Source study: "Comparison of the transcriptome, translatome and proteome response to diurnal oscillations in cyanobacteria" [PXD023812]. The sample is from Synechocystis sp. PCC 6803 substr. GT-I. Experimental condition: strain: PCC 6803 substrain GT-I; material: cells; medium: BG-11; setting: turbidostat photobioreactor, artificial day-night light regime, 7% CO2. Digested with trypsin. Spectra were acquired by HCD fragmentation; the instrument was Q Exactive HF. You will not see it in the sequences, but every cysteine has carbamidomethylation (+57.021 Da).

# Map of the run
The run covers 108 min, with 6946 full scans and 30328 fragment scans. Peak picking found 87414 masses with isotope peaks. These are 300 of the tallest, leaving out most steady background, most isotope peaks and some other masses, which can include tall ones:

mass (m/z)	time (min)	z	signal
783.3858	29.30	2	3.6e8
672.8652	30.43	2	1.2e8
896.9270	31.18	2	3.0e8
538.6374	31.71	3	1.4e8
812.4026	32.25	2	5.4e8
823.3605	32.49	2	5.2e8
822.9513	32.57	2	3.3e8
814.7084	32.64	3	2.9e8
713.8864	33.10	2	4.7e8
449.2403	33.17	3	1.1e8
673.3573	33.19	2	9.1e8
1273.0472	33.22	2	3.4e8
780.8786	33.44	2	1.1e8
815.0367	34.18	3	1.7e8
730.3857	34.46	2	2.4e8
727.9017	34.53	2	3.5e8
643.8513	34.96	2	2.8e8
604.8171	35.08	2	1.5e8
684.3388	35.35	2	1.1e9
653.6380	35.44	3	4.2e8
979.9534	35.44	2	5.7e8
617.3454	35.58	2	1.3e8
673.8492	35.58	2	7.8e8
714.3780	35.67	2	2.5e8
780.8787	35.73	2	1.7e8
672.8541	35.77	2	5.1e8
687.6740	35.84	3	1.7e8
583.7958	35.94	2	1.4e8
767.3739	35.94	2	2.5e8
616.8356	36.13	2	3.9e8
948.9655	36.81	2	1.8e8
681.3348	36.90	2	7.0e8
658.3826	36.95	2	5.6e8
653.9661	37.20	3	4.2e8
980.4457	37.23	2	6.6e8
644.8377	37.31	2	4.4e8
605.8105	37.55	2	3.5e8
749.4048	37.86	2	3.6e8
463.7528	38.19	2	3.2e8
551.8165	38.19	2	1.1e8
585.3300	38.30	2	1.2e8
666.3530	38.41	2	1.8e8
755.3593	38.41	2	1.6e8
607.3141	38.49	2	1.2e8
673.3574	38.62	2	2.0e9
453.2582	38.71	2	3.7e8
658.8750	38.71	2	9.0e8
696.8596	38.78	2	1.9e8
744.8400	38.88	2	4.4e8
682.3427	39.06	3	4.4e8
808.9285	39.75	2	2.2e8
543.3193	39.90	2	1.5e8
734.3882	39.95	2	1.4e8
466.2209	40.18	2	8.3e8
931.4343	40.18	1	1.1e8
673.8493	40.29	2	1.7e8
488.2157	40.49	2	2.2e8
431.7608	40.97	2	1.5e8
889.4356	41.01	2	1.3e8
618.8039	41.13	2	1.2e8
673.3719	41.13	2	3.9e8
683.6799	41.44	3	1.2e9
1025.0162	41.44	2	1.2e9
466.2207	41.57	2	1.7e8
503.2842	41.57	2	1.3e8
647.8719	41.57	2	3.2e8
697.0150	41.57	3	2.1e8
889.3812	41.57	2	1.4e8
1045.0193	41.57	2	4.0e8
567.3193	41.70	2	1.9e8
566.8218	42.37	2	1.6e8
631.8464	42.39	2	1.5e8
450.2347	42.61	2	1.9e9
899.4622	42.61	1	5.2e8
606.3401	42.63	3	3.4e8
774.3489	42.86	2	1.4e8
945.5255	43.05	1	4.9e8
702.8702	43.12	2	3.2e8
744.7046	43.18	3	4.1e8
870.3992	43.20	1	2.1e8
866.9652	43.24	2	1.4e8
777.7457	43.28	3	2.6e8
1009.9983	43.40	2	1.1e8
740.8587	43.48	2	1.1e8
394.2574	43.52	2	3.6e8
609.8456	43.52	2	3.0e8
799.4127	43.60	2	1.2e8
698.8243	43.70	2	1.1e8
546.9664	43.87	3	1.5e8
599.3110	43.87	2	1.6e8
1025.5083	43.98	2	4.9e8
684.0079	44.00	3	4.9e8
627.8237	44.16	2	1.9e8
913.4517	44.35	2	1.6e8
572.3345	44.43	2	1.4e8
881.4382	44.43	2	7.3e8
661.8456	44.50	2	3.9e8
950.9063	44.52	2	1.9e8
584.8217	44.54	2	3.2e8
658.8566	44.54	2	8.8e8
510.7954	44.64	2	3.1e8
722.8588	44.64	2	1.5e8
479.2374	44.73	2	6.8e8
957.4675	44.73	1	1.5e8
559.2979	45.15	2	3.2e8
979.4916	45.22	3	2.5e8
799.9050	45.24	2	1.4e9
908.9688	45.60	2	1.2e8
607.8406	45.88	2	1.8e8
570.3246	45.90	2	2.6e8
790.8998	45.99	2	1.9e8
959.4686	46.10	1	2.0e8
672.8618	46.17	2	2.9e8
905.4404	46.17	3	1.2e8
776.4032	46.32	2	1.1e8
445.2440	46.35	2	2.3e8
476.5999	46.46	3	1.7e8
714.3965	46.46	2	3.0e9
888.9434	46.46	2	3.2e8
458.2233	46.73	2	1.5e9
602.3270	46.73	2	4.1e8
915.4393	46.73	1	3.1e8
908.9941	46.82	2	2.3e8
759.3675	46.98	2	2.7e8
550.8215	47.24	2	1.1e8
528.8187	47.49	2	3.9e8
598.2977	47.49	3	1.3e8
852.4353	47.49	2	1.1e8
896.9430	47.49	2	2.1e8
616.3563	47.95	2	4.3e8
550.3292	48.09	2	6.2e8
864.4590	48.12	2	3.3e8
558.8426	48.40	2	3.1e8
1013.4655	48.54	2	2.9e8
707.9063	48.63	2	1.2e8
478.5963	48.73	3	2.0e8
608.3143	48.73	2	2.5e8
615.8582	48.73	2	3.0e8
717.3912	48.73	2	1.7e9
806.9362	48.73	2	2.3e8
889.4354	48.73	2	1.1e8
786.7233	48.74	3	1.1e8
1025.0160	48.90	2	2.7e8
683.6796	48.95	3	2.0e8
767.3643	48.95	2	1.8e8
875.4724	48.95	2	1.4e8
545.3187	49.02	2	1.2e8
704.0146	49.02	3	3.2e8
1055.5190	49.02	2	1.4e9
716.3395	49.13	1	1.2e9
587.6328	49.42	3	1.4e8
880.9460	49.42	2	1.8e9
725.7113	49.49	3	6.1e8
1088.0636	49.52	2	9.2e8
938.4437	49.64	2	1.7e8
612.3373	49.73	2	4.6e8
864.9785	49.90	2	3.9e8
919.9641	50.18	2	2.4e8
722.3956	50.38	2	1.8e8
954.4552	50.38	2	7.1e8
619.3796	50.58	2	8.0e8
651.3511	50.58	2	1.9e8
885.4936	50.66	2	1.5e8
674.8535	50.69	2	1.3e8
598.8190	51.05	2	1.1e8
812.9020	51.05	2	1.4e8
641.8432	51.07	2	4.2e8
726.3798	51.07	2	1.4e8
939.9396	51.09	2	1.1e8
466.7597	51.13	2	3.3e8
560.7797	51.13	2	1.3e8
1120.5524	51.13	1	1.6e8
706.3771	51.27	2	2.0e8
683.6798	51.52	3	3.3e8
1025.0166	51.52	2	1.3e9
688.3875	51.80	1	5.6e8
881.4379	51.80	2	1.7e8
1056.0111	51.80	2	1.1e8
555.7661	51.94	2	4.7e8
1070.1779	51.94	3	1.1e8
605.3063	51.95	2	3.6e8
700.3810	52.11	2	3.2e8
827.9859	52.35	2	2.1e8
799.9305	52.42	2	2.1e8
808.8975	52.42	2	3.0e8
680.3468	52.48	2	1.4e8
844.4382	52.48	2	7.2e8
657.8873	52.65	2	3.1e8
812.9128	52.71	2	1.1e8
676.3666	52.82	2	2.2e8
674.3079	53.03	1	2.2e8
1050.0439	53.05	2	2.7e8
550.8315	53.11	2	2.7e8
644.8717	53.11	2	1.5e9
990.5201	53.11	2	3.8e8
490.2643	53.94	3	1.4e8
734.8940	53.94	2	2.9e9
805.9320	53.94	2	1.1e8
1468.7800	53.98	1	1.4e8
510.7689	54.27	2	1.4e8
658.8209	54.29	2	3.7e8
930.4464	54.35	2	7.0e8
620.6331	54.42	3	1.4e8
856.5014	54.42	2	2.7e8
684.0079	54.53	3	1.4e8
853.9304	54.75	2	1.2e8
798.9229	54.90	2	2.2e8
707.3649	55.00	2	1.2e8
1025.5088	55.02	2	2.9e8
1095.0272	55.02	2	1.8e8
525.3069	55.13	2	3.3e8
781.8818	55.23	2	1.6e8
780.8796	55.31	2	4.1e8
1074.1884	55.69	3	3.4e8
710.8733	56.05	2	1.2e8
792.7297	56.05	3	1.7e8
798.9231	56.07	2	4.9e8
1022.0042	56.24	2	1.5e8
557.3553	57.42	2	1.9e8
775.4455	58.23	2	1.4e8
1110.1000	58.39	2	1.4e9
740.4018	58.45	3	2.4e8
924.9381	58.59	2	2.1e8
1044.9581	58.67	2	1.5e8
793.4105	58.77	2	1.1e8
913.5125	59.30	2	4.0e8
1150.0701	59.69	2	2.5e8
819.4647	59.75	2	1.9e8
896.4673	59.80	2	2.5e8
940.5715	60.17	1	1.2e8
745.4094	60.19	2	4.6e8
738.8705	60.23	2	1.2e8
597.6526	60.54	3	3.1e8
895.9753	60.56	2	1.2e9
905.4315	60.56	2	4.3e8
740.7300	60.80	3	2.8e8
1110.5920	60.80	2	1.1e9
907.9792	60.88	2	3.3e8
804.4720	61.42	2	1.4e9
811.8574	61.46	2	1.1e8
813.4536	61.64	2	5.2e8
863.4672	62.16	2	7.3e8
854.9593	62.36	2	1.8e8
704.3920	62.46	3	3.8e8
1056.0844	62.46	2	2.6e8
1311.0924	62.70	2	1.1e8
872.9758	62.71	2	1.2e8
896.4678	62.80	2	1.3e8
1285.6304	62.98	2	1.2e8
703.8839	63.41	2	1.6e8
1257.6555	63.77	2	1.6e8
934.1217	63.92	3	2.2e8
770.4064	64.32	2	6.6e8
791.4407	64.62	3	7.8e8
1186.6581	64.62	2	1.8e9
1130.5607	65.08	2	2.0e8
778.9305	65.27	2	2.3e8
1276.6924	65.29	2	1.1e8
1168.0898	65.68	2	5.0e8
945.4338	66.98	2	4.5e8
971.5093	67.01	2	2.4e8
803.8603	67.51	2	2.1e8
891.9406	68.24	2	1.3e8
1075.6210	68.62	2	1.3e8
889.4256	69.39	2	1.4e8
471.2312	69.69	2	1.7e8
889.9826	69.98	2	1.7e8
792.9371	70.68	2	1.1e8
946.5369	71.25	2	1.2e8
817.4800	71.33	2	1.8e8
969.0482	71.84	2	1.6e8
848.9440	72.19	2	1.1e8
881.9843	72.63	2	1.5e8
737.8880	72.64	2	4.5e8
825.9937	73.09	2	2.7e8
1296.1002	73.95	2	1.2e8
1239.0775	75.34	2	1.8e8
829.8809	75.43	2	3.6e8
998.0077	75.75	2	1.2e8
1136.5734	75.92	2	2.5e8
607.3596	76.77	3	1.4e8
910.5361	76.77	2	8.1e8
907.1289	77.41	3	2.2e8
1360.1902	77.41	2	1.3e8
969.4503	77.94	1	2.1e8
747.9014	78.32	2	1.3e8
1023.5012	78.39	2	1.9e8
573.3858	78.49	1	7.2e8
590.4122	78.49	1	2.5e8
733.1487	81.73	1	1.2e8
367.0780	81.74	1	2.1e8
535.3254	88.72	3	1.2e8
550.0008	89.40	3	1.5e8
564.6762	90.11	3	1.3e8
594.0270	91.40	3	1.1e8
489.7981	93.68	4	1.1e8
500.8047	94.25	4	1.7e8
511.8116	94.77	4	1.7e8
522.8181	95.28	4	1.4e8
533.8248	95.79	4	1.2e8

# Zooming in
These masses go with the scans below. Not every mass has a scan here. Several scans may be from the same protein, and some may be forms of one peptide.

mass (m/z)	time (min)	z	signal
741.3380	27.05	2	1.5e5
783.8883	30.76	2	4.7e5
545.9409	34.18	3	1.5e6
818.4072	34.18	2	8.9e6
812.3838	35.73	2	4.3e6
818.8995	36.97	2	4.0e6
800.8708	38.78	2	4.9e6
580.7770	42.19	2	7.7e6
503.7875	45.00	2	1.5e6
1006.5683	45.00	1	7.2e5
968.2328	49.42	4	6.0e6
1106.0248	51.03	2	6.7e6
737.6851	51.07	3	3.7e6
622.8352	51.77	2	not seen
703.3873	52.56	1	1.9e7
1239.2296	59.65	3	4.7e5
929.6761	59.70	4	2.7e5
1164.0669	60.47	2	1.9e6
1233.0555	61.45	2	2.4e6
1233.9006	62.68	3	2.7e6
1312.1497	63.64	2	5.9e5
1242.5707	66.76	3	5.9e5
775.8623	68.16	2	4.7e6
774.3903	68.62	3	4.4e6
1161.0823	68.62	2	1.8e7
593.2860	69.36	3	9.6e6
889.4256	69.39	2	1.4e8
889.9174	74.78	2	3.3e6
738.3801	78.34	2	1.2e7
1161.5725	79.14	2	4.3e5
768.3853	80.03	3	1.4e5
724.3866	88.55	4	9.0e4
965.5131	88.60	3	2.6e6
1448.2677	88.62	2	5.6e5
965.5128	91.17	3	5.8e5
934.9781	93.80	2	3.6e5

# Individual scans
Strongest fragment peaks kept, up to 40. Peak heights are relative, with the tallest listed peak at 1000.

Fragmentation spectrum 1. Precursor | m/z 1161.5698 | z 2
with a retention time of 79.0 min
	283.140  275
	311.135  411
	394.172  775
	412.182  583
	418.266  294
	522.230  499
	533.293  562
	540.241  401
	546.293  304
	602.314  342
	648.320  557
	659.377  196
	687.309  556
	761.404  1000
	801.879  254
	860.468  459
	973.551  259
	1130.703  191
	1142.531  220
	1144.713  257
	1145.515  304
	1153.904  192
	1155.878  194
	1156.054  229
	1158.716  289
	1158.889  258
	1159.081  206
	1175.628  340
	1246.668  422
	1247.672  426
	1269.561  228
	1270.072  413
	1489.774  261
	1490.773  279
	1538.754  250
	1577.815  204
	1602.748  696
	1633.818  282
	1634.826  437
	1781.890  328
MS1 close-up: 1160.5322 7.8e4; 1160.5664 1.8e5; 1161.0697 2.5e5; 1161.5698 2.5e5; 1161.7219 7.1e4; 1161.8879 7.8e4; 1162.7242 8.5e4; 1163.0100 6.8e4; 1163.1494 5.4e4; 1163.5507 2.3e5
What each peak is: 418.266 is y4; 533.293 is y5; 648.320 is y6; 761.404 is y7; 860.468 is y8; 973.551 is y9; 311.135 is b4-H2O; 412.182 is b5-H2O; 540.241 is b6-H2O; 687.309 is b7-H2O
Hits: {"Q(deam)AGATQFGSGWAWLVLDN(deam)GTLK": 0.50, "QAGATQ(deam)FGSGWAWLVLDN(deam)GTLK": 0.30}
The site of the modification is ambiguous.

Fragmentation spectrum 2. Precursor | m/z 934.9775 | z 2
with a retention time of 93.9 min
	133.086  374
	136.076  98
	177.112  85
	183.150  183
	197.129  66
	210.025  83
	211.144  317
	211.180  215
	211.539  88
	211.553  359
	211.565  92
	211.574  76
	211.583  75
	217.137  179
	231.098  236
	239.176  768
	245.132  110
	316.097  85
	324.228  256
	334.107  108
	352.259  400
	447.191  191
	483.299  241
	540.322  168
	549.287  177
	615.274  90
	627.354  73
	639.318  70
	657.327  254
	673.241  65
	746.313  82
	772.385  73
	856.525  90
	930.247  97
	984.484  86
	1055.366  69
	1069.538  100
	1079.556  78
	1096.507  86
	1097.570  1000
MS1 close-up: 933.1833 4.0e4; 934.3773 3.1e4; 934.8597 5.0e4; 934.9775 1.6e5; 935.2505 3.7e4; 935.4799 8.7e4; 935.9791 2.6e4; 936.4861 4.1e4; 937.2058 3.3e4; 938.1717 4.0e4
What each peak is: 231.098 is y2; 772.385 is y7; 239.176 is b2; 352.259 is b3; 483.299 is b4; 540.322 is b5; 627.354 is b6; 984.484 is b10; 1097.570 is b11; 657.327 is y6-H2O; 1079.556 is b11-H2O; 211.180 is a2; 183.150 is internal-LP-CO; 211.144 is internal-LP; 217.137 is internal-IM-CO; 245.132 is internal-IM; 316.097 is internal-MSD-H2O; 324.228 is internal-LPI; 334.107 is internal-MSD; 447.191 is internal-IMSD
Hits: {"(+26)-VLIMGSGEGNLPIIMSDP": 0.40}

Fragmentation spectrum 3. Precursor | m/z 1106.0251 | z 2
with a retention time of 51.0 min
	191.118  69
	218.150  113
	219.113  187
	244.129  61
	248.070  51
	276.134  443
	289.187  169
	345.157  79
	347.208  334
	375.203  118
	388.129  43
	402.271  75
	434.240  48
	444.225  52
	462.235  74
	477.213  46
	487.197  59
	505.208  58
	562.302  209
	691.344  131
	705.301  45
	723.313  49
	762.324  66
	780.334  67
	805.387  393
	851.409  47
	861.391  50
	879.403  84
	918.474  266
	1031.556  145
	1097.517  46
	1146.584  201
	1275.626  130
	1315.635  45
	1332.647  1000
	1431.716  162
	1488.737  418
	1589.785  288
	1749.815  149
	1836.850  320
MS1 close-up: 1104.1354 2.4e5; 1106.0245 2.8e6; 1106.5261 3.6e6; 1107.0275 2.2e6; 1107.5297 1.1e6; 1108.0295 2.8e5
What each peak is: 218.150 is y2; 289.187 is y3; 402.271 is y4; 562.302 is y5; 691.344 is y6; 805.387 is y7; 918.474 is y8; 1031.556 is y9; 1146.584 is y10; 1275.626 is y11; 1332.647 is y12; 1431.716 is y13; 1488.737 is y14; 1589.785 is y15; 1749.815 is y16; 1836.850 is y17; 219.113 is b2; 276.134 is b3; 375.203 is b4; 462.235 is b5; 723.313 is b7; 780.334 is b8; 879.403 is b9; 444.225 is b5-H2O; 705.301 is b7-H2O; 762.324 is b8-H2O; 861.391 is b9-H2O; 191.118 is a2; 347.208 is a4; 434.240 is a5; 851.409 is a9; 1097.517 is precursor-NH3²⁺; 244.129 is internal-GVS; 248.070 is internal-SC; 345.157 is internal-CLA
Hits: {"FAGVSCTGVGEDIINECLAAK": 0.99}

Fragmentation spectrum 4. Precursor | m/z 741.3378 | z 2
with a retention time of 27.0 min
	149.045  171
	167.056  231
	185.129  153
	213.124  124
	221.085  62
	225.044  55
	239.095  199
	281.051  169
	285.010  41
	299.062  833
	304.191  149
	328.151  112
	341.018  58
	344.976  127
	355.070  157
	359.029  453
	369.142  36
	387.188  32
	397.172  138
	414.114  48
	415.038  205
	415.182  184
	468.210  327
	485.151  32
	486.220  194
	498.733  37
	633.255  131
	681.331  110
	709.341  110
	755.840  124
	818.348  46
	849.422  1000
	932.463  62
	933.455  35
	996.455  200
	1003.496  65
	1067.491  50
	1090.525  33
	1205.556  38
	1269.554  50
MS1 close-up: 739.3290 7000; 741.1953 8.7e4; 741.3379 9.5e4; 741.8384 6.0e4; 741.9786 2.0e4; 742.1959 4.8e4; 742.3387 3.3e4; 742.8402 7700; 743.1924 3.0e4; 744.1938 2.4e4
What each peak is: 681.331 is y6; 849.422 is y8; 996.455 is y9; 498.733 is y9²⁺; 1067.491 is y10; 1269.554 is y12; 213.124 is b2; 328.151 is b3; 415.182 is b4; 486.220 is b5; 633.255 is b6; 932.463 is y9-CH4SO; 1003.496 is y10-CH4SO; 1090.525 is y11-CH4SO; 1205.556 is y12-CH4SO; 397.172 is b4-H2O; 468.210 is b5-H2O; 185.129 is a2; 387.188 is a4; 709.341 is precursor-CH4SO²⁺
Hits: {"(+26)-VSDSAM(ox)PAGNYATR": 0.40}

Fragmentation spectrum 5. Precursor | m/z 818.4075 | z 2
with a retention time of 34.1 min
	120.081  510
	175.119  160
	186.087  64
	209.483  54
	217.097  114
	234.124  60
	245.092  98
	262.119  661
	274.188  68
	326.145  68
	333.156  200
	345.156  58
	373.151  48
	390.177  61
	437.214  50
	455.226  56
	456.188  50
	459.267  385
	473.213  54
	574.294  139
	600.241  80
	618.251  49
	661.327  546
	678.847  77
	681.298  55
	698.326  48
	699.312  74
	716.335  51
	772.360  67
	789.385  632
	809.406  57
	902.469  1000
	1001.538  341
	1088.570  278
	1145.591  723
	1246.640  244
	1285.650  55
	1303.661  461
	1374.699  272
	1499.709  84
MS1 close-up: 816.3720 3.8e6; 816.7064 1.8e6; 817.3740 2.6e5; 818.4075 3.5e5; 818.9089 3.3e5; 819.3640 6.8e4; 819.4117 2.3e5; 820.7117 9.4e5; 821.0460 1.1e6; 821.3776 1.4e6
What each peak is: 175.119 is y1; 274.188 is y2; 459.267 is y4; 574.294 is y5; 661.327 is y6; 789.385 is y7; 902.469 is y8; 1001.538 is y9; 1088.570 is y10; 1145.591 is y11; 1246.640 is y12; 1303.661 is y13; 1374.699 is y14; 262.119 is b2; 333.156 is b3; 390.177 is b4; 772.360 is y7-NH3; 1285.650 is y13-H2O; 678.847 is y14-H2O²⁺; 245.092 is b2-NH3; 373.151 is b4-NH3; 473.213 is b5-H2O; 618.251 is b7-NH3; 716.335 is b8-H2O; 234.124 is a2; 809.406 is precursor-H2O²⁺; 186.087 is internal-NA; 120.081 is immonium F
Hits: {"FNAGTGSVLQSDGQVR": 0.99}

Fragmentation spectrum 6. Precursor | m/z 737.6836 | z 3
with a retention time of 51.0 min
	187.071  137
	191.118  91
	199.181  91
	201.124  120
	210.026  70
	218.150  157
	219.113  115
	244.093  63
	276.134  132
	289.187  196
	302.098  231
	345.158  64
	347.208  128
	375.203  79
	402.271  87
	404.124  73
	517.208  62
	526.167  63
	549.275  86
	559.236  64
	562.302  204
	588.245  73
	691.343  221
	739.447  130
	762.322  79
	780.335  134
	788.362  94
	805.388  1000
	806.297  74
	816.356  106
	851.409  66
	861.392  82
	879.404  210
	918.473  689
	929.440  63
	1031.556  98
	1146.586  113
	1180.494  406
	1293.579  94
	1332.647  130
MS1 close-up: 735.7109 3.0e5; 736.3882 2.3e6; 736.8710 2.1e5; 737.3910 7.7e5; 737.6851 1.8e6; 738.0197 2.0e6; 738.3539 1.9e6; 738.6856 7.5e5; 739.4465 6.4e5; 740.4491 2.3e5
Same neutral mass as scan 3, in a different charge state and at about the same time. The peaks in common include that scan's y4, y5, y6, y7, y8, y9, y10 and y12.
What each peak is: 218.150 is y2; 289.187 is y3; 402.271 is y4; 562.302 is y5; 691.343 is y6; 805.388 is y7; 918.473 is y8; 1031.556 is y9; 1146.586 is y10; 1332.647 is y12; 219.113 is b2; 276.134 is b3; 375.203 is b4; 780.335 is b8; 879.404 is b9; 1180.494 is b12; 1293.579 is b13; 201.124 is y2-NH3; 788.362 is y7-NH3; 762.322 is b8-H2O; 861.392 is b9-H2O; 191.118 is a2; 347.208 is a4; 851.409 is a9; 187.071 is internal-GE; 244.093 is internal-NE; 302.098 is internal-GED; 345.158 is internal-CLA; 404.124 is internal-NEC; 517.208 is internal-INEC
Hits: {"FAGVSCTGVGEDIINECLAAK": 0.99}

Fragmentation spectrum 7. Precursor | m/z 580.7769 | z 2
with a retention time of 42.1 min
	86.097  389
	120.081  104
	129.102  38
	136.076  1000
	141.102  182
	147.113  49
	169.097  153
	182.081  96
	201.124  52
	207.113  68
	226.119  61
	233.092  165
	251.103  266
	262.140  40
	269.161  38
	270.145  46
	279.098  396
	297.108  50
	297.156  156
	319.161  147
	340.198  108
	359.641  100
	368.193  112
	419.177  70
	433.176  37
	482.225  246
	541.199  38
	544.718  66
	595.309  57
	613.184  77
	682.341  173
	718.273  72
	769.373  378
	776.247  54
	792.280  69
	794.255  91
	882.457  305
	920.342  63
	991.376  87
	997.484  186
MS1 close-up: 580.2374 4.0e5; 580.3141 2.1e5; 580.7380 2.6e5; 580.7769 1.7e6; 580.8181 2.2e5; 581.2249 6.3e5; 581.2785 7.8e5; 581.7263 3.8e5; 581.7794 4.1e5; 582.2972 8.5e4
What each peak is: 147.113 is y1; 262.140 is y2; 319.161 is y3; 482.225 is y4; 595.309 is y5; 682.341 is y6; 769.373 is y7; 882.457 is y8; 997.484 is y9; 279.098 is b2; 129.102 is y1-H2O; 251.103 is a2; 201.124 is internal-LS; 86.097 is immonium L/I; 136.076 is immonium Y
Hits: {"YDLSSIYGDK": 0.99}

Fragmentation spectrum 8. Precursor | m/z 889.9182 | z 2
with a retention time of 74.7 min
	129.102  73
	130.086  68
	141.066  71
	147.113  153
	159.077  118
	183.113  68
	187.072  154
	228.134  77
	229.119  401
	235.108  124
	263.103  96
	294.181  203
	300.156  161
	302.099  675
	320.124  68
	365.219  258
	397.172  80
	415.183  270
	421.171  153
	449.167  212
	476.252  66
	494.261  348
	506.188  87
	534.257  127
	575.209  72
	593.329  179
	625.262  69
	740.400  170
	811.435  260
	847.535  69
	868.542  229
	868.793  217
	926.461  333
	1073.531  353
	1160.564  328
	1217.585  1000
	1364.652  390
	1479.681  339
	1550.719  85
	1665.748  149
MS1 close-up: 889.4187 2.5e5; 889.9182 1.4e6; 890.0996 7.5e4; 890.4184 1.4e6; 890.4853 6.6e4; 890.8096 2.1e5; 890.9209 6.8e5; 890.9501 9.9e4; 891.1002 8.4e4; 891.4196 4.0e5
What each peak is: 147.113 is y1; 294.181 is y2; 365.219 is y3; 494.261 is y4; 593.329 is y5; 740.400 is y6; 811.435 is y7; 926.461 is y8; 1073.531 is y9; 1160.564 is y10; 1217.585 is y11; 1364.652 is y12; 1479.681 is y13; 1550.719 is y14; 1665.748 is y15; 229.119 is b2; 300.156 is b3; 415.183 is b4; 129.102 is y1-H2O; 130.086 is y1-NH3; 476.252 is y4-H2O; 397.172 is b4-H2O; 159.077 is internal-N(deam)A-CO; 187.072 is internal-N(deam)A; 235.108 is internal-SF; 263.103 is internal-DF; 302.099 is internal-N(deam)AD; 320.124 is internal-DFG; 421.171 is internal-SFDA; 449.167 is internal-N(deam)ADF
Hits: {"IN(deam)ADFGSFDAFVEAFK": 0.98}

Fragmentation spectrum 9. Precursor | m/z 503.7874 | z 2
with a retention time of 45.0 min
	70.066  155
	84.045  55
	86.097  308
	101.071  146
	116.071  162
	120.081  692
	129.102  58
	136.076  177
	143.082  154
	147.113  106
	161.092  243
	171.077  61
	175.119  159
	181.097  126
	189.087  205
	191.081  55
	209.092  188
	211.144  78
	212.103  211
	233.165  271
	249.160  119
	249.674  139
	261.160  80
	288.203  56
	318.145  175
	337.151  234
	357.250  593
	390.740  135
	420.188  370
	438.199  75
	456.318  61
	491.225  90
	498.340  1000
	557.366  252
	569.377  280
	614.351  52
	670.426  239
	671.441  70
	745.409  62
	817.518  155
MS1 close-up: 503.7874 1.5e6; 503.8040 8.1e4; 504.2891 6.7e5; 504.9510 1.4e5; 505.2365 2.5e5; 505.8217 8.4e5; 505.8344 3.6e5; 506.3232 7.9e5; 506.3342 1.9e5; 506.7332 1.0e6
What each peak is: 175.119 is y1; 288.203 is y2; 498.340 is y4; 249.674 is y4²⁺; 569.377 is y5; 670.426 is y6; 209.092 is b2; 337.151 is b3; 438.199 is b4; 390.740 is y7-H2O²⁺; 191.081 is b2-H2O; 420.188 is b4-H2O; 491.225 is b5-H2O; 84.045 is a1; 181.097 is a2; 211.144 is internal-PL; 70.066 is immonium P; 86.097 is immonium L/I; 101.071 is immonium Q
Hits: {"(pyro)-QPQTAPLLR": 0.99}

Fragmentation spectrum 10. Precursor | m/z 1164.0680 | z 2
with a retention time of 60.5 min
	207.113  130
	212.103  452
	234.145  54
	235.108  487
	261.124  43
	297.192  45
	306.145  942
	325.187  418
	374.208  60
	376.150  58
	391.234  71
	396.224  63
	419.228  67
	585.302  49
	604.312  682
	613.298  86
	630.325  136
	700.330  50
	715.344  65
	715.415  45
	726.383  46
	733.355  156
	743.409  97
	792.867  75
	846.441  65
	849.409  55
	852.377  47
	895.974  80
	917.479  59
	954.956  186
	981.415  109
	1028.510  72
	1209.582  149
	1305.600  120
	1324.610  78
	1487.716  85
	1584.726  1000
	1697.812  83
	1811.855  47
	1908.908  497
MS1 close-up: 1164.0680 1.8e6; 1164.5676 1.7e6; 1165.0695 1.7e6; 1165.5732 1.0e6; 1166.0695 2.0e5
What each peak is: 234.145 is y2; 604.312 is y5; 733.355 is y6; 846.441 is y7; 917.479 is y8; 1209.582 is y10; 1324.610 is y11; 1584.726 is y13; 792.867 is y13²⁺; 1697.812 is y14; 849.409 is y14²⁺; 1811.855 is y15; 1908.908 is y16; 954.956 is y16²⁺; 235.108 is b2; 306.145 is b3; 419.228 is b4; 630.325 is b6; 743.409 is b7; 715.344 is y6-H2O; 1028.510 is y9-H2O; 613.298 is b6-NH3; 726.383 is b7-NH3; 207.113 is a2; 391.234 is a4; 715.415 is a7; 212.103 is internal-PN; 261.124 is internal-PY; 325.187 is internal-LPN; 374.208 is internal-LPY; 376.150 is internal-PYD; 396.224 is internal-ALPN; 585.302 is internal-PNLPY; 700.330 is internal-PNLPYD
Hits: {"AYALPNLPYDYT(fo)ALEPCISK": 0.90}

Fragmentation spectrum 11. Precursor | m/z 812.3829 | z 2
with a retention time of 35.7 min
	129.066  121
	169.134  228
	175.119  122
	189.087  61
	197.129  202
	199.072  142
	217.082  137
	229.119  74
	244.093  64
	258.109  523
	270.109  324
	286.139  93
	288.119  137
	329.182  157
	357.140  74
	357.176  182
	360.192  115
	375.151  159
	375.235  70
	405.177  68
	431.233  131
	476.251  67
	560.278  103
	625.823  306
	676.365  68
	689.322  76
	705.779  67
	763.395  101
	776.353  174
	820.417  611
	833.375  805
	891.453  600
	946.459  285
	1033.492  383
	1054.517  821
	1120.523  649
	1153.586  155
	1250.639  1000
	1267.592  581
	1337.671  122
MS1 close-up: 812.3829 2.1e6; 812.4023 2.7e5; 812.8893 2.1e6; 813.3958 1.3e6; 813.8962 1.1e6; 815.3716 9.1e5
What each peak is: 175.119 is y1; 431.233 is y3; 560.278 is y4; 689.322 is y5; 776.353 is y6; 833.375 is y7; 946.459 is y8; 1033.492 is y9; 1120.523 is y10; 1267.592 is y11; 129.066 is b2; 258.109 is b3; 357.176 is b4; 329.182 is a4; 189.087 is internal-SE-CO; 199.072 is internal-SE-H2O; 217.082 is internal-SE; 229.119 is internal-EV; 286.139 is internal-GEV
Hits: {"AGEVFSSLGSEEQQR": 0.99}

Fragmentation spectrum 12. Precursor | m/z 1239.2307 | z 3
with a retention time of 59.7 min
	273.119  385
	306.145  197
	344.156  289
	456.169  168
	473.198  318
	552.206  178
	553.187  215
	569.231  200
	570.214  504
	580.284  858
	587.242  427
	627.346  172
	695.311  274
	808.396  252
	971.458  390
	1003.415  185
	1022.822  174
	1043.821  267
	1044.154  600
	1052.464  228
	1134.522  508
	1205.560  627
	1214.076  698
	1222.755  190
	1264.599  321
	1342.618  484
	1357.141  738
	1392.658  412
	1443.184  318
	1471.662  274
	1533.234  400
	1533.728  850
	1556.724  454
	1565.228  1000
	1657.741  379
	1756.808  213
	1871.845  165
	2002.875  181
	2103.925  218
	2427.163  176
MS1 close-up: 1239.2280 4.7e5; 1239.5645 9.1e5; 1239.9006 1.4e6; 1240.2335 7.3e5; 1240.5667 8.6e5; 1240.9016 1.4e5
What each peak is: 580.284 is y4; 695.311 is y5; 808.396 is y6; 971.458 is y7; 1134.522 is y8; 1205.560 is y9; 1342.618 is y10; 1471.662 is y11; 1657.741 is y12; 1756.808 is y13; 1871.845 is y14; 2002.875 is y15; 2103.925 is y16; 1052.464 is y16²⁺; 2427.163 is y19; 1214.076 is y19²⁺; 1264.599 is y20²⁺; 1357.141 is y22²⁺; 1392.658 is y23²⁺; 1443.184 is y24²⁺; 1565.228 is y26²⁺; 273.119 is b3; 344.156 is b4; 473.198 is b5; 587.242 is b6; 1003.415 is b10; 1533.234 is y26-CH4SO²⁺; 1556.724 is y26-NH3²⁺; 456.169 is b5-NH3; 569.231 is b6-H2O; 570.214 is b6-NH3; 1533.728 is y26-CH4SO²⁺ M+1
Hits: {"TGNAENPM(ox)TAGQTPLLTMDVWEHAYYLDYQNR": 0.99}

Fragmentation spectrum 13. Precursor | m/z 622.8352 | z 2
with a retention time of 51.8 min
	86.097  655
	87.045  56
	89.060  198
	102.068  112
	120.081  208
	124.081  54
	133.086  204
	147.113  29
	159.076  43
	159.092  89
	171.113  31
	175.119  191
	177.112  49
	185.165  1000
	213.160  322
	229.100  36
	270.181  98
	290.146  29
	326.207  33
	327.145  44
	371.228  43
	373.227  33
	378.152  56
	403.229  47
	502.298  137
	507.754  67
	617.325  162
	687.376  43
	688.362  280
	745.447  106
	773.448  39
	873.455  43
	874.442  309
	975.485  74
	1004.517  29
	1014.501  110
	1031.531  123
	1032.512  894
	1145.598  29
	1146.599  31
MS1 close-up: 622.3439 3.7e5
What each peak is: 175.119 is y1; 290.146 is y2; 403.229 is y3; 502.298 is y4; 617.325 is y5; 688.362 is y6; 874.442 is y7; 975.485 is y8; 1032.512 is y9; 1145.598 is y10; 213.160 is b2; 270.181 is b3; 371.228 is b4; 1014.501 is y9-H2O; 507.754 is y9-H2O²⁺; 185.165 is a2; 159.076 is internal-GT; 171.113 is internal-IG; 86.097 is immonium L/I; 159.092 is immonium W; 1146.599 is y10 M+1
Hits: {"VIGTWADVLN(deam)R": 0.99}

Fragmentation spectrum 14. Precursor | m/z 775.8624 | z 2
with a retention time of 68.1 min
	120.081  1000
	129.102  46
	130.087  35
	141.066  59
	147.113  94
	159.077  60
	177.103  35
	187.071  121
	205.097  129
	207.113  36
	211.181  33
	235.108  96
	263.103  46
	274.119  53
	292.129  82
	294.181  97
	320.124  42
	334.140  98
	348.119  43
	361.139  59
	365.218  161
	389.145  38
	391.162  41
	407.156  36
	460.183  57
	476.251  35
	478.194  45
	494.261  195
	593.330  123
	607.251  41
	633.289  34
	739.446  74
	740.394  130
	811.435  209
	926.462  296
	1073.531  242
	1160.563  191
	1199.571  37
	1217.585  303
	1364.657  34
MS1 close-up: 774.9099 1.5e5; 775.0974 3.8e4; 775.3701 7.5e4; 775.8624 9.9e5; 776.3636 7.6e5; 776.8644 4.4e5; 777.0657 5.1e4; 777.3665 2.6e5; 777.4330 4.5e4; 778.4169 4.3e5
Against scan 8, the neutral mass is about 228.11 Da lighter. Shared peaks include that scan's y5, y6, y7, y8, y9, y10, y11 and y12. Shifted by that mass: scan 8's b4 to 187.071 (b2 here).
What each peak is: 147.113 is y1; 294.181 is y2; 365.218 is y3; 494.261 is y4; 593.330 is y5; 740.394 is y6; 811.435 is y7; 926.462 is y8; 1073.531 is y9; 1160.563 is y10; 1217.585 is y11; 1364.657 is y12; 187.071 is b2; 334.140 is b3; 391.162 is b4; 478.194 is b5; 129.102 is y1-H2O; 130.087 is y1-NH3; 476.251 is y4-H2O; 1199.571 is y11-H2O; 460.183 is b5-H2O; 607.251 is b6-H2O; 159.077 is a2; 177.103 is internal-FG-CO; 205.097 is internal-FG; 207.113 is internal-SF-CO; 235.108 is internal-SF; 263.103 is internal-DF; 274.119 is internal-FGS-H2O; 292.129 is internal-FGS; 320.124 is internal-DFG; 407.156 is internal-DFGS; 120.081 is immonium F
Hits: {"ADFGSFDAFVEAFK": 0.99}

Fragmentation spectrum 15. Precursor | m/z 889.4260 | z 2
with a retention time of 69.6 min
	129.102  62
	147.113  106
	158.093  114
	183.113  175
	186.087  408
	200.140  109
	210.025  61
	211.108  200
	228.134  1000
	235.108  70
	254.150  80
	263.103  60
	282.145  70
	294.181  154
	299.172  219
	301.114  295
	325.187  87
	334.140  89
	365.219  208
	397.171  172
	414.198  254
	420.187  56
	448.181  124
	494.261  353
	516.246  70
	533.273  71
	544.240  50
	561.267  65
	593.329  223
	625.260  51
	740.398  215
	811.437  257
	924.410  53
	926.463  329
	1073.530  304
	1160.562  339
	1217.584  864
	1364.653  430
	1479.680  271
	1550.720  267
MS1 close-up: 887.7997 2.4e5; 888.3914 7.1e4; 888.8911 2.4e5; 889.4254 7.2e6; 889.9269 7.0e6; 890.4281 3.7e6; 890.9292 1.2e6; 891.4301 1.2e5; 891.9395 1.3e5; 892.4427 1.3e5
Compared with scan 8, the neutral mass is about 0.98 Da lighter. Recurring here: that scan's y7, y8, y9, y10, y11, y12, y13 and y14. Shifted by that mass: that scan's b2 to 228.134, b3 to 299.172, b4 to 414.198.
What each peak is: 147.113 is y1; 294.181 is y2; 365.219 is y3; 494.261 is y4; 593.329 is y5; 740.398 is y6; 811.437 is y7; 926.463 is y8; 1073.530 is y9; 1160.562 is y10; 1217.584 is y11; 1364.653 is y12; 1479.680 is y13; 1550.720 is y14; 228.134 is b2; 299.172 is b3; 414.198 is b4; 561.267 is b5; 129.102 is y1-H2O; 211.108 is b2-NH3; 282.145 is b3-NH3; 397.171 is b4-NH3; 544.240 is b5-NH3; 200.140 is a2; 533.273 is a5; 158.093 is internal-NA-CO; 186.087 is internal-NA; 235.108 is internal-SF; 263.103 is internal-DF; 301.114 is internal-NAD; 334.140 is internal-ADF; 448.181 is internal-NADF
Hits: {"INADFGSFDAFVEAFK": 0.99}

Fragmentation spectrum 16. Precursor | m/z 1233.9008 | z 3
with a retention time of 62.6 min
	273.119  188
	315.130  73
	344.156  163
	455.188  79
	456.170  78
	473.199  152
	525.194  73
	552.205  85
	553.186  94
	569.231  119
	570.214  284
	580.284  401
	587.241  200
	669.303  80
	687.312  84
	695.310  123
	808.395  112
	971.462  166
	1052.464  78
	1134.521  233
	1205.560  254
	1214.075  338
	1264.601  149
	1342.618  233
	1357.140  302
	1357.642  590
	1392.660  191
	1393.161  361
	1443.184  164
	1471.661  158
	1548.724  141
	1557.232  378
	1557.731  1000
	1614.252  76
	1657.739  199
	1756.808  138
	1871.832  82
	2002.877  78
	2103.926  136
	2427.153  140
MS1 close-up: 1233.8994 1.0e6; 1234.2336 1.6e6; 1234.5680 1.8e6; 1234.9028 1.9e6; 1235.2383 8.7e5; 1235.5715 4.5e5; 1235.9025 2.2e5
Relative to scan 12, the neutral mass is about 15.99 Da lighter. Shared peaks include that scan's y16, y16²⁺, y19, y19²⁺, y20²⁺, y22²⁺, y23²⁺ and y24²⁺. Shifted by that mass, divided by the ion's charge: scan 12's y26²⁺ to 1557.232.
What each peak is: 580.284 is y4; 695.310 is y5; 808.395 is y6; 971.462 is y7; 1134.521 is y8; 1205.560 is y9; 1342.618 is y10; 1471.661 is y11; 1657.739 is y12; 1756.808 is y13; 1871.832 is y14; 2002.877 is y15; 2103.926 is y16; 1052.464 is y16²⁺; 2427.153 is y19; 1214.075 is y19²⁺; 1264.601 is y20²⁺; 1357.140 is y22²⁺; 1392.660 is y23²⁺; 1443.184 is y24²⁺; 1557.232 is y26²⁺; 1614.252 is y27²⁺; 273.119 is b3; 344.156 is b4; 473.199 is b5; 587.241 is b6; 1548.724 is y26-NH3²⁺; 455.188 is b5-H2O; 456.170 is b5-NH3; 569.231 is b6-H2O; 570.214 is b6-NH3; 315.130 is internal-NAE; 1357.642 is y22²⁺ M+1; 1393.161 is y23²⁺ M+1; 1557.731 is y26²⁺ M+1
Hits: {"TGNAENPMTAGQTPLLTMDVWEHAYYLDYQNR": 0.99}

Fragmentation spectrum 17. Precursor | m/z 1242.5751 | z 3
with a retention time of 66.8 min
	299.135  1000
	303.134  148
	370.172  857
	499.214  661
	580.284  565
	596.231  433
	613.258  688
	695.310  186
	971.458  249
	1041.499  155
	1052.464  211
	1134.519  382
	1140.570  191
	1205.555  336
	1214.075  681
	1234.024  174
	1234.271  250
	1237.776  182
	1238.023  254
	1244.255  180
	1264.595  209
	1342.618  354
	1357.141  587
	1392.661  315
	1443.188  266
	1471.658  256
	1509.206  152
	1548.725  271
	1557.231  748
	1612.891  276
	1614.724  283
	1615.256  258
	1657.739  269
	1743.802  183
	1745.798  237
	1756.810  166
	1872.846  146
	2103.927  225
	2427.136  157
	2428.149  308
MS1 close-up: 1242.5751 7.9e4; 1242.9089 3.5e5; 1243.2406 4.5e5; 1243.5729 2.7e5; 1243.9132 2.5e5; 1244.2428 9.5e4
Relative to scan 16, this peptide measures about 26.02 Da heavier. The peaks in common include scan 16's y16²⁺, y19, y19²⁺, y20²⁺, y22²⁺, y23²⁺, y24²⁺ and y26²⁺. Shifted by that mass: that scan's b3 to 299.135, b4 to 370.172, b5 to 499.214, b6 to 613.258.
What each peak is: 580.284 is y4; 695.310 is y5; 971.458 is y7; 1134.519 is y8; 1205.555 is y9; 1342.618 is y10; 1471.658 is y11; 1657.739 is y12; 1756.810 is y13; 2103.927 is y16; 1052.464 is y16²⁺; 2427.136 is y19; 1214.075 is y19²⁺; 1264.595 is y20²⁺; 1357.141 is y22²⁺; 1392.661 is y23²⁺; 1443.188 is y24²⁺; 1557.231 is y26²⁺; 299.135 is b3; 370.172 is b4; 499.214 is b5; 613.258 is b6; 1548.725 is y26-NH3²⁺; 596.231 is b6-NH3; 2428.149 is y19 M+1
Hits: {"(+26)-TGNAENPMTAGQTPLLTMDVWEHAYYLDYQNR": 0.85}

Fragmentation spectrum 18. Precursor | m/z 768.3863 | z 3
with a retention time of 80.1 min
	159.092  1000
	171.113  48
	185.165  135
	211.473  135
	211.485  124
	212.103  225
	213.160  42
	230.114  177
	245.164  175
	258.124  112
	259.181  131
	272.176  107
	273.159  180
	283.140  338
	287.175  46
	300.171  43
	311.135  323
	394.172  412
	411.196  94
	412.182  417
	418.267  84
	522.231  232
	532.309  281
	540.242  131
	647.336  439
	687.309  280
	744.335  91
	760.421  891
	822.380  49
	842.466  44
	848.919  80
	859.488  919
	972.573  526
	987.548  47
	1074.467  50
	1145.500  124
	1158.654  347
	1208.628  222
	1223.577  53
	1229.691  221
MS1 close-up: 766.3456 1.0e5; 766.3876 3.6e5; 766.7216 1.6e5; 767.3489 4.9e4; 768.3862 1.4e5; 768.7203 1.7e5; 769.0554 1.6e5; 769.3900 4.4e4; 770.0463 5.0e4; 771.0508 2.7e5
What each peak is: 418.267 is y4; 532.309 is y5; 647.336 is y6; 760.421 is y7; 859.488 is y8; 972.573 is y9; 1158.654 is y10; 1229.691 is y11; 311.135 is b4; 412.182 is b5; 540.242 is b6; 687.309 is b7; 744.335 is b8; 1074.467 is b11; 1145.500 is b12; 842.466 is y8-NH3; 394.172 is b5-H2O; 522.231 is b6-H2O; 212.103 is a3; 283.140 is a4; 185.165 is internal-LV-CO; 213.160 is internal-LV; 230.114 is internal-TQ; 258.124 is internal-WA; 272.176 is internal-WL-CO; 300.171 is internal-WL; 159.092 is immonium W
Hits: {"(pyro)-QAGATQFGSGWAWLVLDNGTLK": 0.99}

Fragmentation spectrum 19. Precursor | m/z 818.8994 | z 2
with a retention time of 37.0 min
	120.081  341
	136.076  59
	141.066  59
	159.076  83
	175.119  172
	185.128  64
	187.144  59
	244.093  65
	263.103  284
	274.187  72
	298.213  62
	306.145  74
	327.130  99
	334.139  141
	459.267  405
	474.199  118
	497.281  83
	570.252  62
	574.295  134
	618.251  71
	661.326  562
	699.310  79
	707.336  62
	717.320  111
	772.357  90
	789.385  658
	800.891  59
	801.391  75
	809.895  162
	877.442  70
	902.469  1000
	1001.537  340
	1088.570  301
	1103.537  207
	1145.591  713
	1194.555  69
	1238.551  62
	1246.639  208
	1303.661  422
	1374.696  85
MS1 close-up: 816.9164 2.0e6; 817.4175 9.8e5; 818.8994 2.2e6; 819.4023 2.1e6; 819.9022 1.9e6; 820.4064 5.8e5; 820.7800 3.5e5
Against scan 5, this peptide measures about 0.98 Da heavier. The peaks in common include that scan's y7, y8, y9, y10, y11, y12, y13 and y14. Shifted by that mass: scan 5's b2 to 263.103, b3 to 334.139.
What each peak is: 175.119 is y1; 274.187 is y2; 459.267 is y4; 574.295 is y5; 661.326 is y6; 789.385 is y7; 902.469 is y8; 1001.537 is y9; 1088.570 is y10; 1145.591 is y11; 1246.639 is y12; 1303.661 is y13; 1374.696 is y14; 263.103 is b2; 334.139 is b3; 772.357 is y7-NH3; 474.199 is b5-H2O; 618.251 is b7-H2O; 717.320 is b8-H2O; 306.145 is a3; 809.895 is precursor-H2O²⁺; 141.066 is internal-GT-H2O; 159.076 is internal-GT; 244.093 is internal-N(deam)AG; 120.081 is immonium F
Hits: {"FN(deam)AGTGSVLQSDGQVR": 0.95}

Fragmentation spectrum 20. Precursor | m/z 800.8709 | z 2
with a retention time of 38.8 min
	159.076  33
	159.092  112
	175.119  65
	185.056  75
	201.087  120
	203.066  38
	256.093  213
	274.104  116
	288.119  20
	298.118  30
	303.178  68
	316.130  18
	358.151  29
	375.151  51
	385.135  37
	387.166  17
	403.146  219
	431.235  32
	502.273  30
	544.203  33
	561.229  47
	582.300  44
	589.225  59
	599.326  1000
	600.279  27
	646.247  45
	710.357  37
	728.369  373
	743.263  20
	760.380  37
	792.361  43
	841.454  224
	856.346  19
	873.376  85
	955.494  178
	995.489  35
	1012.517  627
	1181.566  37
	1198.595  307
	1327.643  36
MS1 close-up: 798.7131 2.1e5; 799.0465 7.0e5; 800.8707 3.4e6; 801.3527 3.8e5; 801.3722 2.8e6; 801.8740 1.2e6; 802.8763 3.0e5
What each peak is: 175.119 is y1; 303.178 is y2; 431.235 is y3; 502.273 is y4; 599.326 is y5; 728.369 is y6; 841.454 is y7; 955.494 is y8; 1012.517 is y9; 1198.595 is y10; 1327.643 is y11; 203.066 is b2; 274.104 is b3; 403.146 is b4; 589.225 is b5; 646.247 is b6; 873.376 is b8; 582.300 is y5-NH3; 710.357 is y6-H2O; 995.489 is y9-NH3; 1181.566 is y10-NH3; 185.056 is b2-H2O; 256.093 is b3-H2O; 385.135 is b4-H2O; 743.263 is b7-NH3; 856.346 is b8-NH3; 375.151 is a4; 561.229 is a5; 792.361 is precursor-NH3²⁺; 159.076 is internal-SA; 201.087 is internal-AE; 288.119 is internal-SAE; 298.118 is internal-EW-H2O; 316.130 is internal-EW; 358.151 is internal-WGN; 387.166 is internal-AEW; 159.092 is immonium W
Hits: {"DSAEWGNLEPAQQR": 0.99}

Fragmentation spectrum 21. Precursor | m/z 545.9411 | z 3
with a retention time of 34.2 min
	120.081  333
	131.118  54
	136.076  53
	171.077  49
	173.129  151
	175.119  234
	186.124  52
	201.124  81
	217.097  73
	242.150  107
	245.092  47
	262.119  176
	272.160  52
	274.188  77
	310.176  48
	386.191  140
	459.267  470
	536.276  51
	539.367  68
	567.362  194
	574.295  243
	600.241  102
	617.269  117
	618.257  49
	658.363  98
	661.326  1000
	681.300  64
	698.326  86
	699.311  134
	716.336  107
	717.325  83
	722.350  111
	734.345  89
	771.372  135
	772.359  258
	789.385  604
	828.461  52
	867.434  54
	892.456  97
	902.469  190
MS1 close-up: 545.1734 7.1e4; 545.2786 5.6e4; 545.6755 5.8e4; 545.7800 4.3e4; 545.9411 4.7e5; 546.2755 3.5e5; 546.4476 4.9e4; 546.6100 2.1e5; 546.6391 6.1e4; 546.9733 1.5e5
Same neutral mass as scan 5, at another charge and at about the same time. Recurring here: that scan's b2, y1, y2, y4, y5, y6, y7 and y8.
What each peak is: 175.119 is y1; 274.188 is y2; 459.267 is y4; 574.295 is y5; 661.326 is y6; 789.385 is y7; 902.469 is y8; 262.119 is b2; 734.345 is b8; 771.372 is y7-H2O; 772.359 is y7-NH3; 386.191 is y7-H2O²⁺; 536.276 is y10-NH3²⁺; 245.092 is b2-NH3; 617.269 is b7-H2O; 618.257 is b7-NH3; 716.336 is b8-H2O; 717.325 is b8-NH3; 242.150 is internal-LQ; 120.081 is immonium F
Hits: {"FNAGTGSVLQSDGQVR": 0.99}

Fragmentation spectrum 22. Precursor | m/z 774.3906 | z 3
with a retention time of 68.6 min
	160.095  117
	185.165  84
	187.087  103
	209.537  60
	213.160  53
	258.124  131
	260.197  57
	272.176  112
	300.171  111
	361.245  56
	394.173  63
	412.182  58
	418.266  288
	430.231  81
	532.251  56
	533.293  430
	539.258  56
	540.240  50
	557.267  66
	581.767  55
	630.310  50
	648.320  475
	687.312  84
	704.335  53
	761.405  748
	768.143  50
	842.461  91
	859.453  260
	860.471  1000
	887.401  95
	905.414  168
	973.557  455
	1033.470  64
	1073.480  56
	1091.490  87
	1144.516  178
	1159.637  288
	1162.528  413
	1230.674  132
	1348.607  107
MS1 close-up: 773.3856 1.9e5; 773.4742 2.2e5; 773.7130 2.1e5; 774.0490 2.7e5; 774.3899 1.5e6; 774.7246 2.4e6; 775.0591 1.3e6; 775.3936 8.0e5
What each peak is: 260.197 is y2; 361.245 is y3; 418.266 is y4; 533.293 is y5; 648.320 is y6; 761.405 is y7; 860.471 is y8; 973.557 is y9; 1159.637 is y10; 1230.674 is y11; 557.267 is b6; 704.335 is b7; 905.414 is b10; 1091.490 is b11; 1162.528 is b12; 1348.607 is b13; 630.310 is y6-H2O; 842.461 is y8-H2O; 412.182 is b5-NH3; 539.258 is b6-H2O; 540.240 is b6-NH3; 687.312 is b7-NH3; 887.401 is b10-H2O; 1073.480 is b11-H2O; 1144.516 is b12-H2O; 185.165 is internal-LV-CO; 213.160 is internal-LV; 258.124 is internal-WA; 272.176 is internal-WL-CO; 300.171 is internal-WL
Hits: {"QAGATQFGSGWAWLVLDN(deam)GTLK": 0.99}

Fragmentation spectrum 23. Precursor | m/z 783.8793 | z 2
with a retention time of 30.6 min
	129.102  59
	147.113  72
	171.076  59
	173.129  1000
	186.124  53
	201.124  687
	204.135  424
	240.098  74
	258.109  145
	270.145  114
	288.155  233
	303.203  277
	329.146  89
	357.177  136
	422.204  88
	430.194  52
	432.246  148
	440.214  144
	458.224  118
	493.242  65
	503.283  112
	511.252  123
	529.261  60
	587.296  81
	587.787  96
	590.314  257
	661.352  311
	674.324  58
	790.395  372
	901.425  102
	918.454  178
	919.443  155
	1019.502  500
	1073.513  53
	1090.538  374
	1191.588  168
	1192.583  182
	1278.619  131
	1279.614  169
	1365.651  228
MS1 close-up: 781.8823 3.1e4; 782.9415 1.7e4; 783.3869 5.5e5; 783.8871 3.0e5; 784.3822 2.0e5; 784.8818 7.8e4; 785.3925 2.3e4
What each peak is: 147.113 is y1; 204.135 is y2; 303.203 is y3; 432.246 is y4; 503.283 is y5; 590.314 is y6; 661.352 is y7; 790.395 is y8; 918.454 is y9; 1019.502 is y10; 1090.538 is y11; 1191.588 is y12; 1278.619 is y13; 1365.651 is y14; 201.124 is b2; 288.155 is b3; 129.102 is y1-H2O; 186.124 is y2-H2O; 901.425 is y9-NH3; 1073.513 is y11-NH3; 587.296 is y12-H2O²⁺; 587.787 is y12-NH3²⁺; 674.324 is y14-H2O²⁺; 270.145 is b3-H2O; 357.177 is b4-H2O; 458.224 is b5-H2O; 529.261 is b6-H2O; 173.129 is a2; 240.098 is internal-QE-H2O; 258.109 is internal-QE; 329.146 is internal-QEA; 430.194 is internal-ATQE; 1192.583 is y12 M+1; 1279.614 is y13 M+1
Hits: {"SLSSTATQEASAEVGK isolated at M+1": 0.90}

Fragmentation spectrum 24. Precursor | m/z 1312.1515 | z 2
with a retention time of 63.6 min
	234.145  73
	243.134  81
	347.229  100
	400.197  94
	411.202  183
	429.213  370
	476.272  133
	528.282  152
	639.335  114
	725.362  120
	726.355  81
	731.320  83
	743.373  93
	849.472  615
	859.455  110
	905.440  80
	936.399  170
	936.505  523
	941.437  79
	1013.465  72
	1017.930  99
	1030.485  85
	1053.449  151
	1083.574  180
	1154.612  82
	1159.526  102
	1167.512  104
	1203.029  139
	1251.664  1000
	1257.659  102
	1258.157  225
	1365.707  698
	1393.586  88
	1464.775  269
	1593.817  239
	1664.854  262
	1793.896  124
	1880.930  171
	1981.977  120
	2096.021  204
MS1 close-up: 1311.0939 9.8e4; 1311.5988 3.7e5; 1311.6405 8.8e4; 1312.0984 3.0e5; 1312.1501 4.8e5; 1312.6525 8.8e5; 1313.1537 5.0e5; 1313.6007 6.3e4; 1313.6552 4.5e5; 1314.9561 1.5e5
What each peak is: 234.145 is y2; 347.229 is y3; 476.272 is y4; 639.335 is y5; 849.472 is y7; 936.505 is y8; 1083.574 is y9; 1154.612 is y10; 1251.664 is y11; 1365.707 is y12; 1464.775 is y13; 1593.817 is y14; 1664.854 is y15; 1793.896 is y16; 1880.930 is y17; 1981.977 is y18; 2096.021 is y19; 243.134 is b2; 429.213 is b3; 528.282 is b4; 743.373 is b6; 1030.485 is b9; 1159.526 is b10; 411.202 is b3-H2O; 725.362 is b6-H2O; 941.437 is b8-H2O; 1013.465 is b9-NH3; 400.197 is internal-WVN
Hits: {"EIWVNTSEAEVNPAFSPLYELSK": 0.99}

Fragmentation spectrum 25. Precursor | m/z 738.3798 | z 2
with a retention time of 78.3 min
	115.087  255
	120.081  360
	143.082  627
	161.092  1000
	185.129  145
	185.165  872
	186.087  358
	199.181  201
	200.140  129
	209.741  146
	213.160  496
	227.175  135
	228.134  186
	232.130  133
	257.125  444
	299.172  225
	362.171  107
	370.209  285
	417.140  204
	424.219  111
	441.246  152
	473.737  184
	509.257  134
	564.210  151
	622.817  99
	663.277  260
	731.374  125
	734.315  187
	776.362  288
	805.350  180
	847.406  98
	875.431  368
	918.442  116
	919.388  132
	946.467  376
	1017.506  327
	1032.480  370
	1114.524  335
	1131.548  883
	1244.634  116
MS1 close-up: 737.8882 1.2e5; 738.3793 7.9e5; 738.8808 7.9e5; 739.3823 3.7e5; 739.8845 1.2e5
What each peak is: 161.092 is y2; 232.130 is y3; 213.160 is b2; 776.362 is b6; 875.431 is b7; 946.467 is b8; 1017.506 is b9; 1131.548 is b10; 1244.634 is b11; 143.082 is y2-H2O; 1114.524 is b10-NH3; 185.165 is a2; 185.129 is internal-LA; 186.087 is internal-AN; 200.140 is internal-NL-CO; 228.134 is internal-NL; 257.125 is internal-AAN; 299.172 is internal-ANL; 362.171 is internal-DFV; 370.209 is internal-AANL; 417.140 is internal-N(deam)WD; 564.210 is internal-N(deam)WDF; 120.081 is immonium F
Hits: {"LVN(deam)WDFVAANLAAA": 0.95}

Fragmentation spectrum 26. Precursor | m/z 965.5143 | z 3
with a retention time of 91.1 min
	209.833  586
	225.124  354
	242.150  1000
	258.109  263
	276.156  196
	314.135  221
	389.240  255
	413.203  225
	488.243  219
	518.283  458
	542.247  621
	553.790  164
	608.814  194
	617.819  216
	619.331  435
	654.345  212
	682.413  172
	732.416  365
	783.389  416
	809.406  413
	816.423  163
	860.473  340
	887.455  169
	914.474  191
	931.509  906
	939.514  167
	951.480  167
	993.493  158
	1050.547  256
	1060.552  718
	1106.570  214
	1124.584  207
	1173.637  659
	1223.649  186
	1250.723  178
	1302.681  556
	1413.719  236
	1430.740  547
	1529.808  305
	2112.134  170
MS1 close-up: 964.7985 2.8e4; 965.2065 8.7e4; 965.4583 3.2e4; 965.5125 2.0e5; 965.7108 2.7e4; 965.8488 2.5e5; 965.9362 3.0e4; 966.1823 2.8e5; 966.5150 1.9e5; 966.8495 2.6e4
What each peak is: 276.156 is y2; 389.240 is y3; 518.283 is y4; 619.331 is y5; 732.416 is y6; 860.473 is y7; 931.509 is y8; 1060.552 is y9; 1173.637 is y10; 1302.681 is y11; 1430.740 is y12; 1529.808 is y13; 2112.134 is y19; 242.150 is b2; 654.345 is b6; 783.389 is b7; 951.480 is b9; 1050.547 is b10; 1413.719 is y12-NH3; 225.124 is b2-NH3; 258.109 is internal-QE; 314.135 is internal-PTD; 413.203 is internal-PTDV; 542.247 is internal-PTDVE
Hits: {"IQPTDVEPAVTTLVQELEAQLTELEK": 0.99}

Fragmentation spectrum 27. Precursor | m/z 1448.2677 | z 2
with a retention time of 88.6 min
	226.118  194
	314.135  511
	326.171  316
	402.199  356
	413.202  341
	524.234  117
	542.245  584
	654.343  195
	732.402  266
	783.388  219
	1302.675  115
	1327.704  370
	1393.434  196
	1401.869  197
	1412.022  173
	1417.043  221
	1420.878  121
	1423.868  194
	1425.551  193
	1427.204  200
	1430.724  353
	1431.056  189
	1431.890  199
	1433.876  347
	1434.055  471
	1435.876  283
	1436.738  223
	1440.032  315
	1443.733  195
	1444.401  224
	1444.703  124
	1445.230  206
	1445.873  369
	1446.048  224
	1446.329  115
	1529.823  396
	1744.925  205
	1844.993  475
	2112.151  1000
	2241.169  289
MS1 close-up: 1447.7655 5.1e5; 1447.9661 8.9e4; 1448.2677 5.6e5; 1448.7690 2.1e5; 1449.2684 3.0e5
What each peak is: 732.402 is y6; 1302.675 is y11; 1430.724 is y12; 1529.823 is y13; 1844.993 is y16; 2112.151 is y19; 2241.169 is y20; 654.343 is b6; 783.388 is b7; 314.135 is internal-PTD; 326.171 is internal-VEP; 413.202 is internal-PTDV; 542.245 is internal-PTDVE
Hits: {"IQPTDVEPAVTTLVQELEAQLTELEK isolated at M+1": 0.90}

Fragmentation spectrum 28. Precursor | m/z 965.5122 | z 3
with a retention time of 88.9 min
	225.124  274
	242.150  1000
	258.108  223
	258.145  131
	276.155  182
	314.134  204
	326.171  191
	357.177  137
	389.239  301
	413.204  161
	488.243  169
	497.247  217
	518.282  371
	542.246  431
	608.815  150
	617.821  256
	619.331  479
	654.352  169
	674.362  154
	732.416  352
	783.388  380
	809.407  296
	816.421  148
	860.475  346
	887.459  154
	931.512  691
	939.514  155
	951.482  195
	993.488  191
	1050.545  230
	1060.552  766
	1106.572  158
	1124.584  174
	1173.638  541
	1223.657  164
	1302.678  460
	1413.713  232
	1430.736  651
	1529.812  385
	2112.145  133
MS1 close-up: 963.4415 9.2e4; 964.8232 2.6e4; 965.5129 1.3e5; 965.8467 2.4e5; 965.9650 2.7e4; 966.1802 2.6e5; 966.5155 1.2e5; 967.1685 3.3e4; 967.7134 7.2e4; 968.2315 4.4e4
The same precursor as scan 26, but 2 min earlier. Shared peaks include that scan's y7, y8, y9, y10, y11, y12, y13 and y19.
What each peak is: 276.155 is y2; 389.239 is y3; 518.282 is y4; 619.331 is y5; 732.416 is y6; 860.475 is y7; 931.512 is y8; 1060.552 is y9; 1173.638 is y10; 1302.678 is y11; 1430.736 is y12; 1529.812 is y13; 2112.145 is y19; 242.150 is b2; 654.352 is b6; 783.388 is b7; 951.482 is b9; 1050.545 is b10; 258.145 is y2-H2O; 1413.713 is y12-NH3; 225.124 is b2-NH3; 258.108 is internal-QE; 314.134 is internal-PTD; 326.171 is internal-VEP; 357.177 is internal-VQE; 413.204 is internal-PTDV; 542.246 is internal-PTDVE
Hits: {"IQPTDVEPAVTTLVQELEAQLTELEK": 0.99}

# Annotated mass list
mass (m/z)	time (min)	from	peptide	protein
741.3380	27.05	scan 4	(+26)-VSDSAM(ox)PAGNYATR (only a guess)	sll0422, if the peptide is right
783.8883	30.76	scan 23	SLSSTATQEASAEVGK isolated at M+1	rplR
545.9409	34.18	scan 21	FNAGTGSVLQSDGQVR	sll0422
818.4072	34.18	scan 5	FNAGTGSVLQSDGQVR	sll0422
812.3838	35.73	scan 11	AGEVFSSLGSEEQQR	Slr1768 protein (P73049)
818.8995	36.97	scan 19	FN(deam)AGTGSVLQSDGQVR	sll0422
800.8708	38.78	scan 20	DSAEWGNLEPAQQR	prlC
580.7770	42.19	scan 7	YDLSSIYGDK	Slr1768 protein (P73049)
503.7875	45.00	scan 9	(pyro)-QPQTAPLLR	prlC
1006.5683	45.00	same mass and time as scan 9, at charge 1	(pyro)-QPQTAPLLR	prlC
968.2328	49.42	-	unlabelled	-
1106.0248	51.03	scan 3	FAGVSCTGVGEDIINECLAAK	sll0422
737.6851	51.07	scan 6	FAGVSCTGVGEDIINECLAAK	sll0422
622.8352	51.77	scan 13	VIGTWADVLN(deam)R	psbA2
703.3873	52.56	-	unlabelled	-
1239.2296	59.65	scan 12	TGNAENPM(ox)TAGQTPLLTMDVWEHAYYLDYQNR	sodB
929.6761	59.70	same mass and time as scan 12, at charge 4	TGNAENPM(ox)TAGQTPLLTMDVWEHAYYLDYQNR	sodB
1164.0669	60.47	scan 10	AYALPNLPYDYT(fo)ALEPCISK	sodB
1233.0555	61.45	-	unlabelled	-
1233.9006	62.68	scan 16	TGNAENPMTAGQTPLLTMDVWEHAYYLDYQNR	sodB
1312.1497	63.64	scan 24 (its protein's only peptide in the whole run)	EIWVNTSEAEVNPAFSPLYELSK	MgdE (rests on one peptide)
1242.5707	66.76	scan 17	(+26)-TGNAENPMTAGQTPLLTMDVWEHAYYLDYQNR	sodB
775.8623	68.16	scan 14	ADFGSFDAFVEAFK	sodB
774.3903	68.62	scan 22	QAGATQFGSGWAWLVLDN(deam)GTLK	sodB
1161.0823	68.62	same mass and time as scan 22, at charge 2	QAGATQFGSGWAWLVLDN(deam)GTLK	sodB
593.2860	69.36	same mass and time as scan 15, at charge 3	INADFGSFDAFVEAFK	sodB
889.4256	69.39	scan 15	INADFGSFDAFVEAFK	sodB
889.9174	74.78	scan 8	IN(deam)ADFGSFDAFVEAFK	sodB
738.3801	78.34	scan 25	LVN(deam)WDFVAANLAAA	sodB
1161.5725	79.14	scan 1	Q(deam)AGATQFGSGWAWLVLDN(deam)GTLK (uncertain)	sodB, if the peptide is right
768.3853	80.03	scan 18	(pyro)-QAGATQFGSGWAWLVLDNGTLK	sodB
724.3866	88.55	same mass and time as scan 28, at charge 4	IQPTDVEPAVTTLVQELEAQLTELEK	prlC
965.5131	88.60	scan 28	IQPTDVEPAVTTLVQELEAQLTELEK	prlC
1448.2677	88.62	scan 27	IQPTDVEPAVTTLVQELEAQLTELEK isolated at M+1	prlC
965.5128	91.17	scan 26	IQPTDVEPAVTTLVQELEAQLTELEK	prlC
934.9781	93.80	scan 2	(+26)-VLIMGSGEGNLPIIMSDP (only a guess)	Slr1768 protein (P73049), if the peptide is right

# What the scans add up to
- Scans 3, 5, 6, 19 and 21: 2 peptides of Isoaspartyl peptidase/L-asparaginase (sll0422, P74383). These scans cover residues 61-76 and 216-236 of its 329 residues. Scan 4 may belong here too.
- Scans 7 and 11: 2 peptides of Slr1768 protein (slr1768, P73049). These scans cover residues 130-144 and 162-171 of its 298 residues. Scan 2 may belong here too.
- Scans 8, 10, 12, 14, 15, 16, 17, 18, 22 and 25: 6 peptides of Superoxide dismutase [Fe] (sodB, P77968). These scans cover residues 2-21, 102-139, 143-174 and 186-199 of its 199 residues. Scan 1 may belong here too.
- Scans 9, 20, 26, 27 and 28: 3 peptides of oligopeptidase A (prlC, P74571). These scans cover residues 41-66, 138-151 and 696-704 of its 713 residues.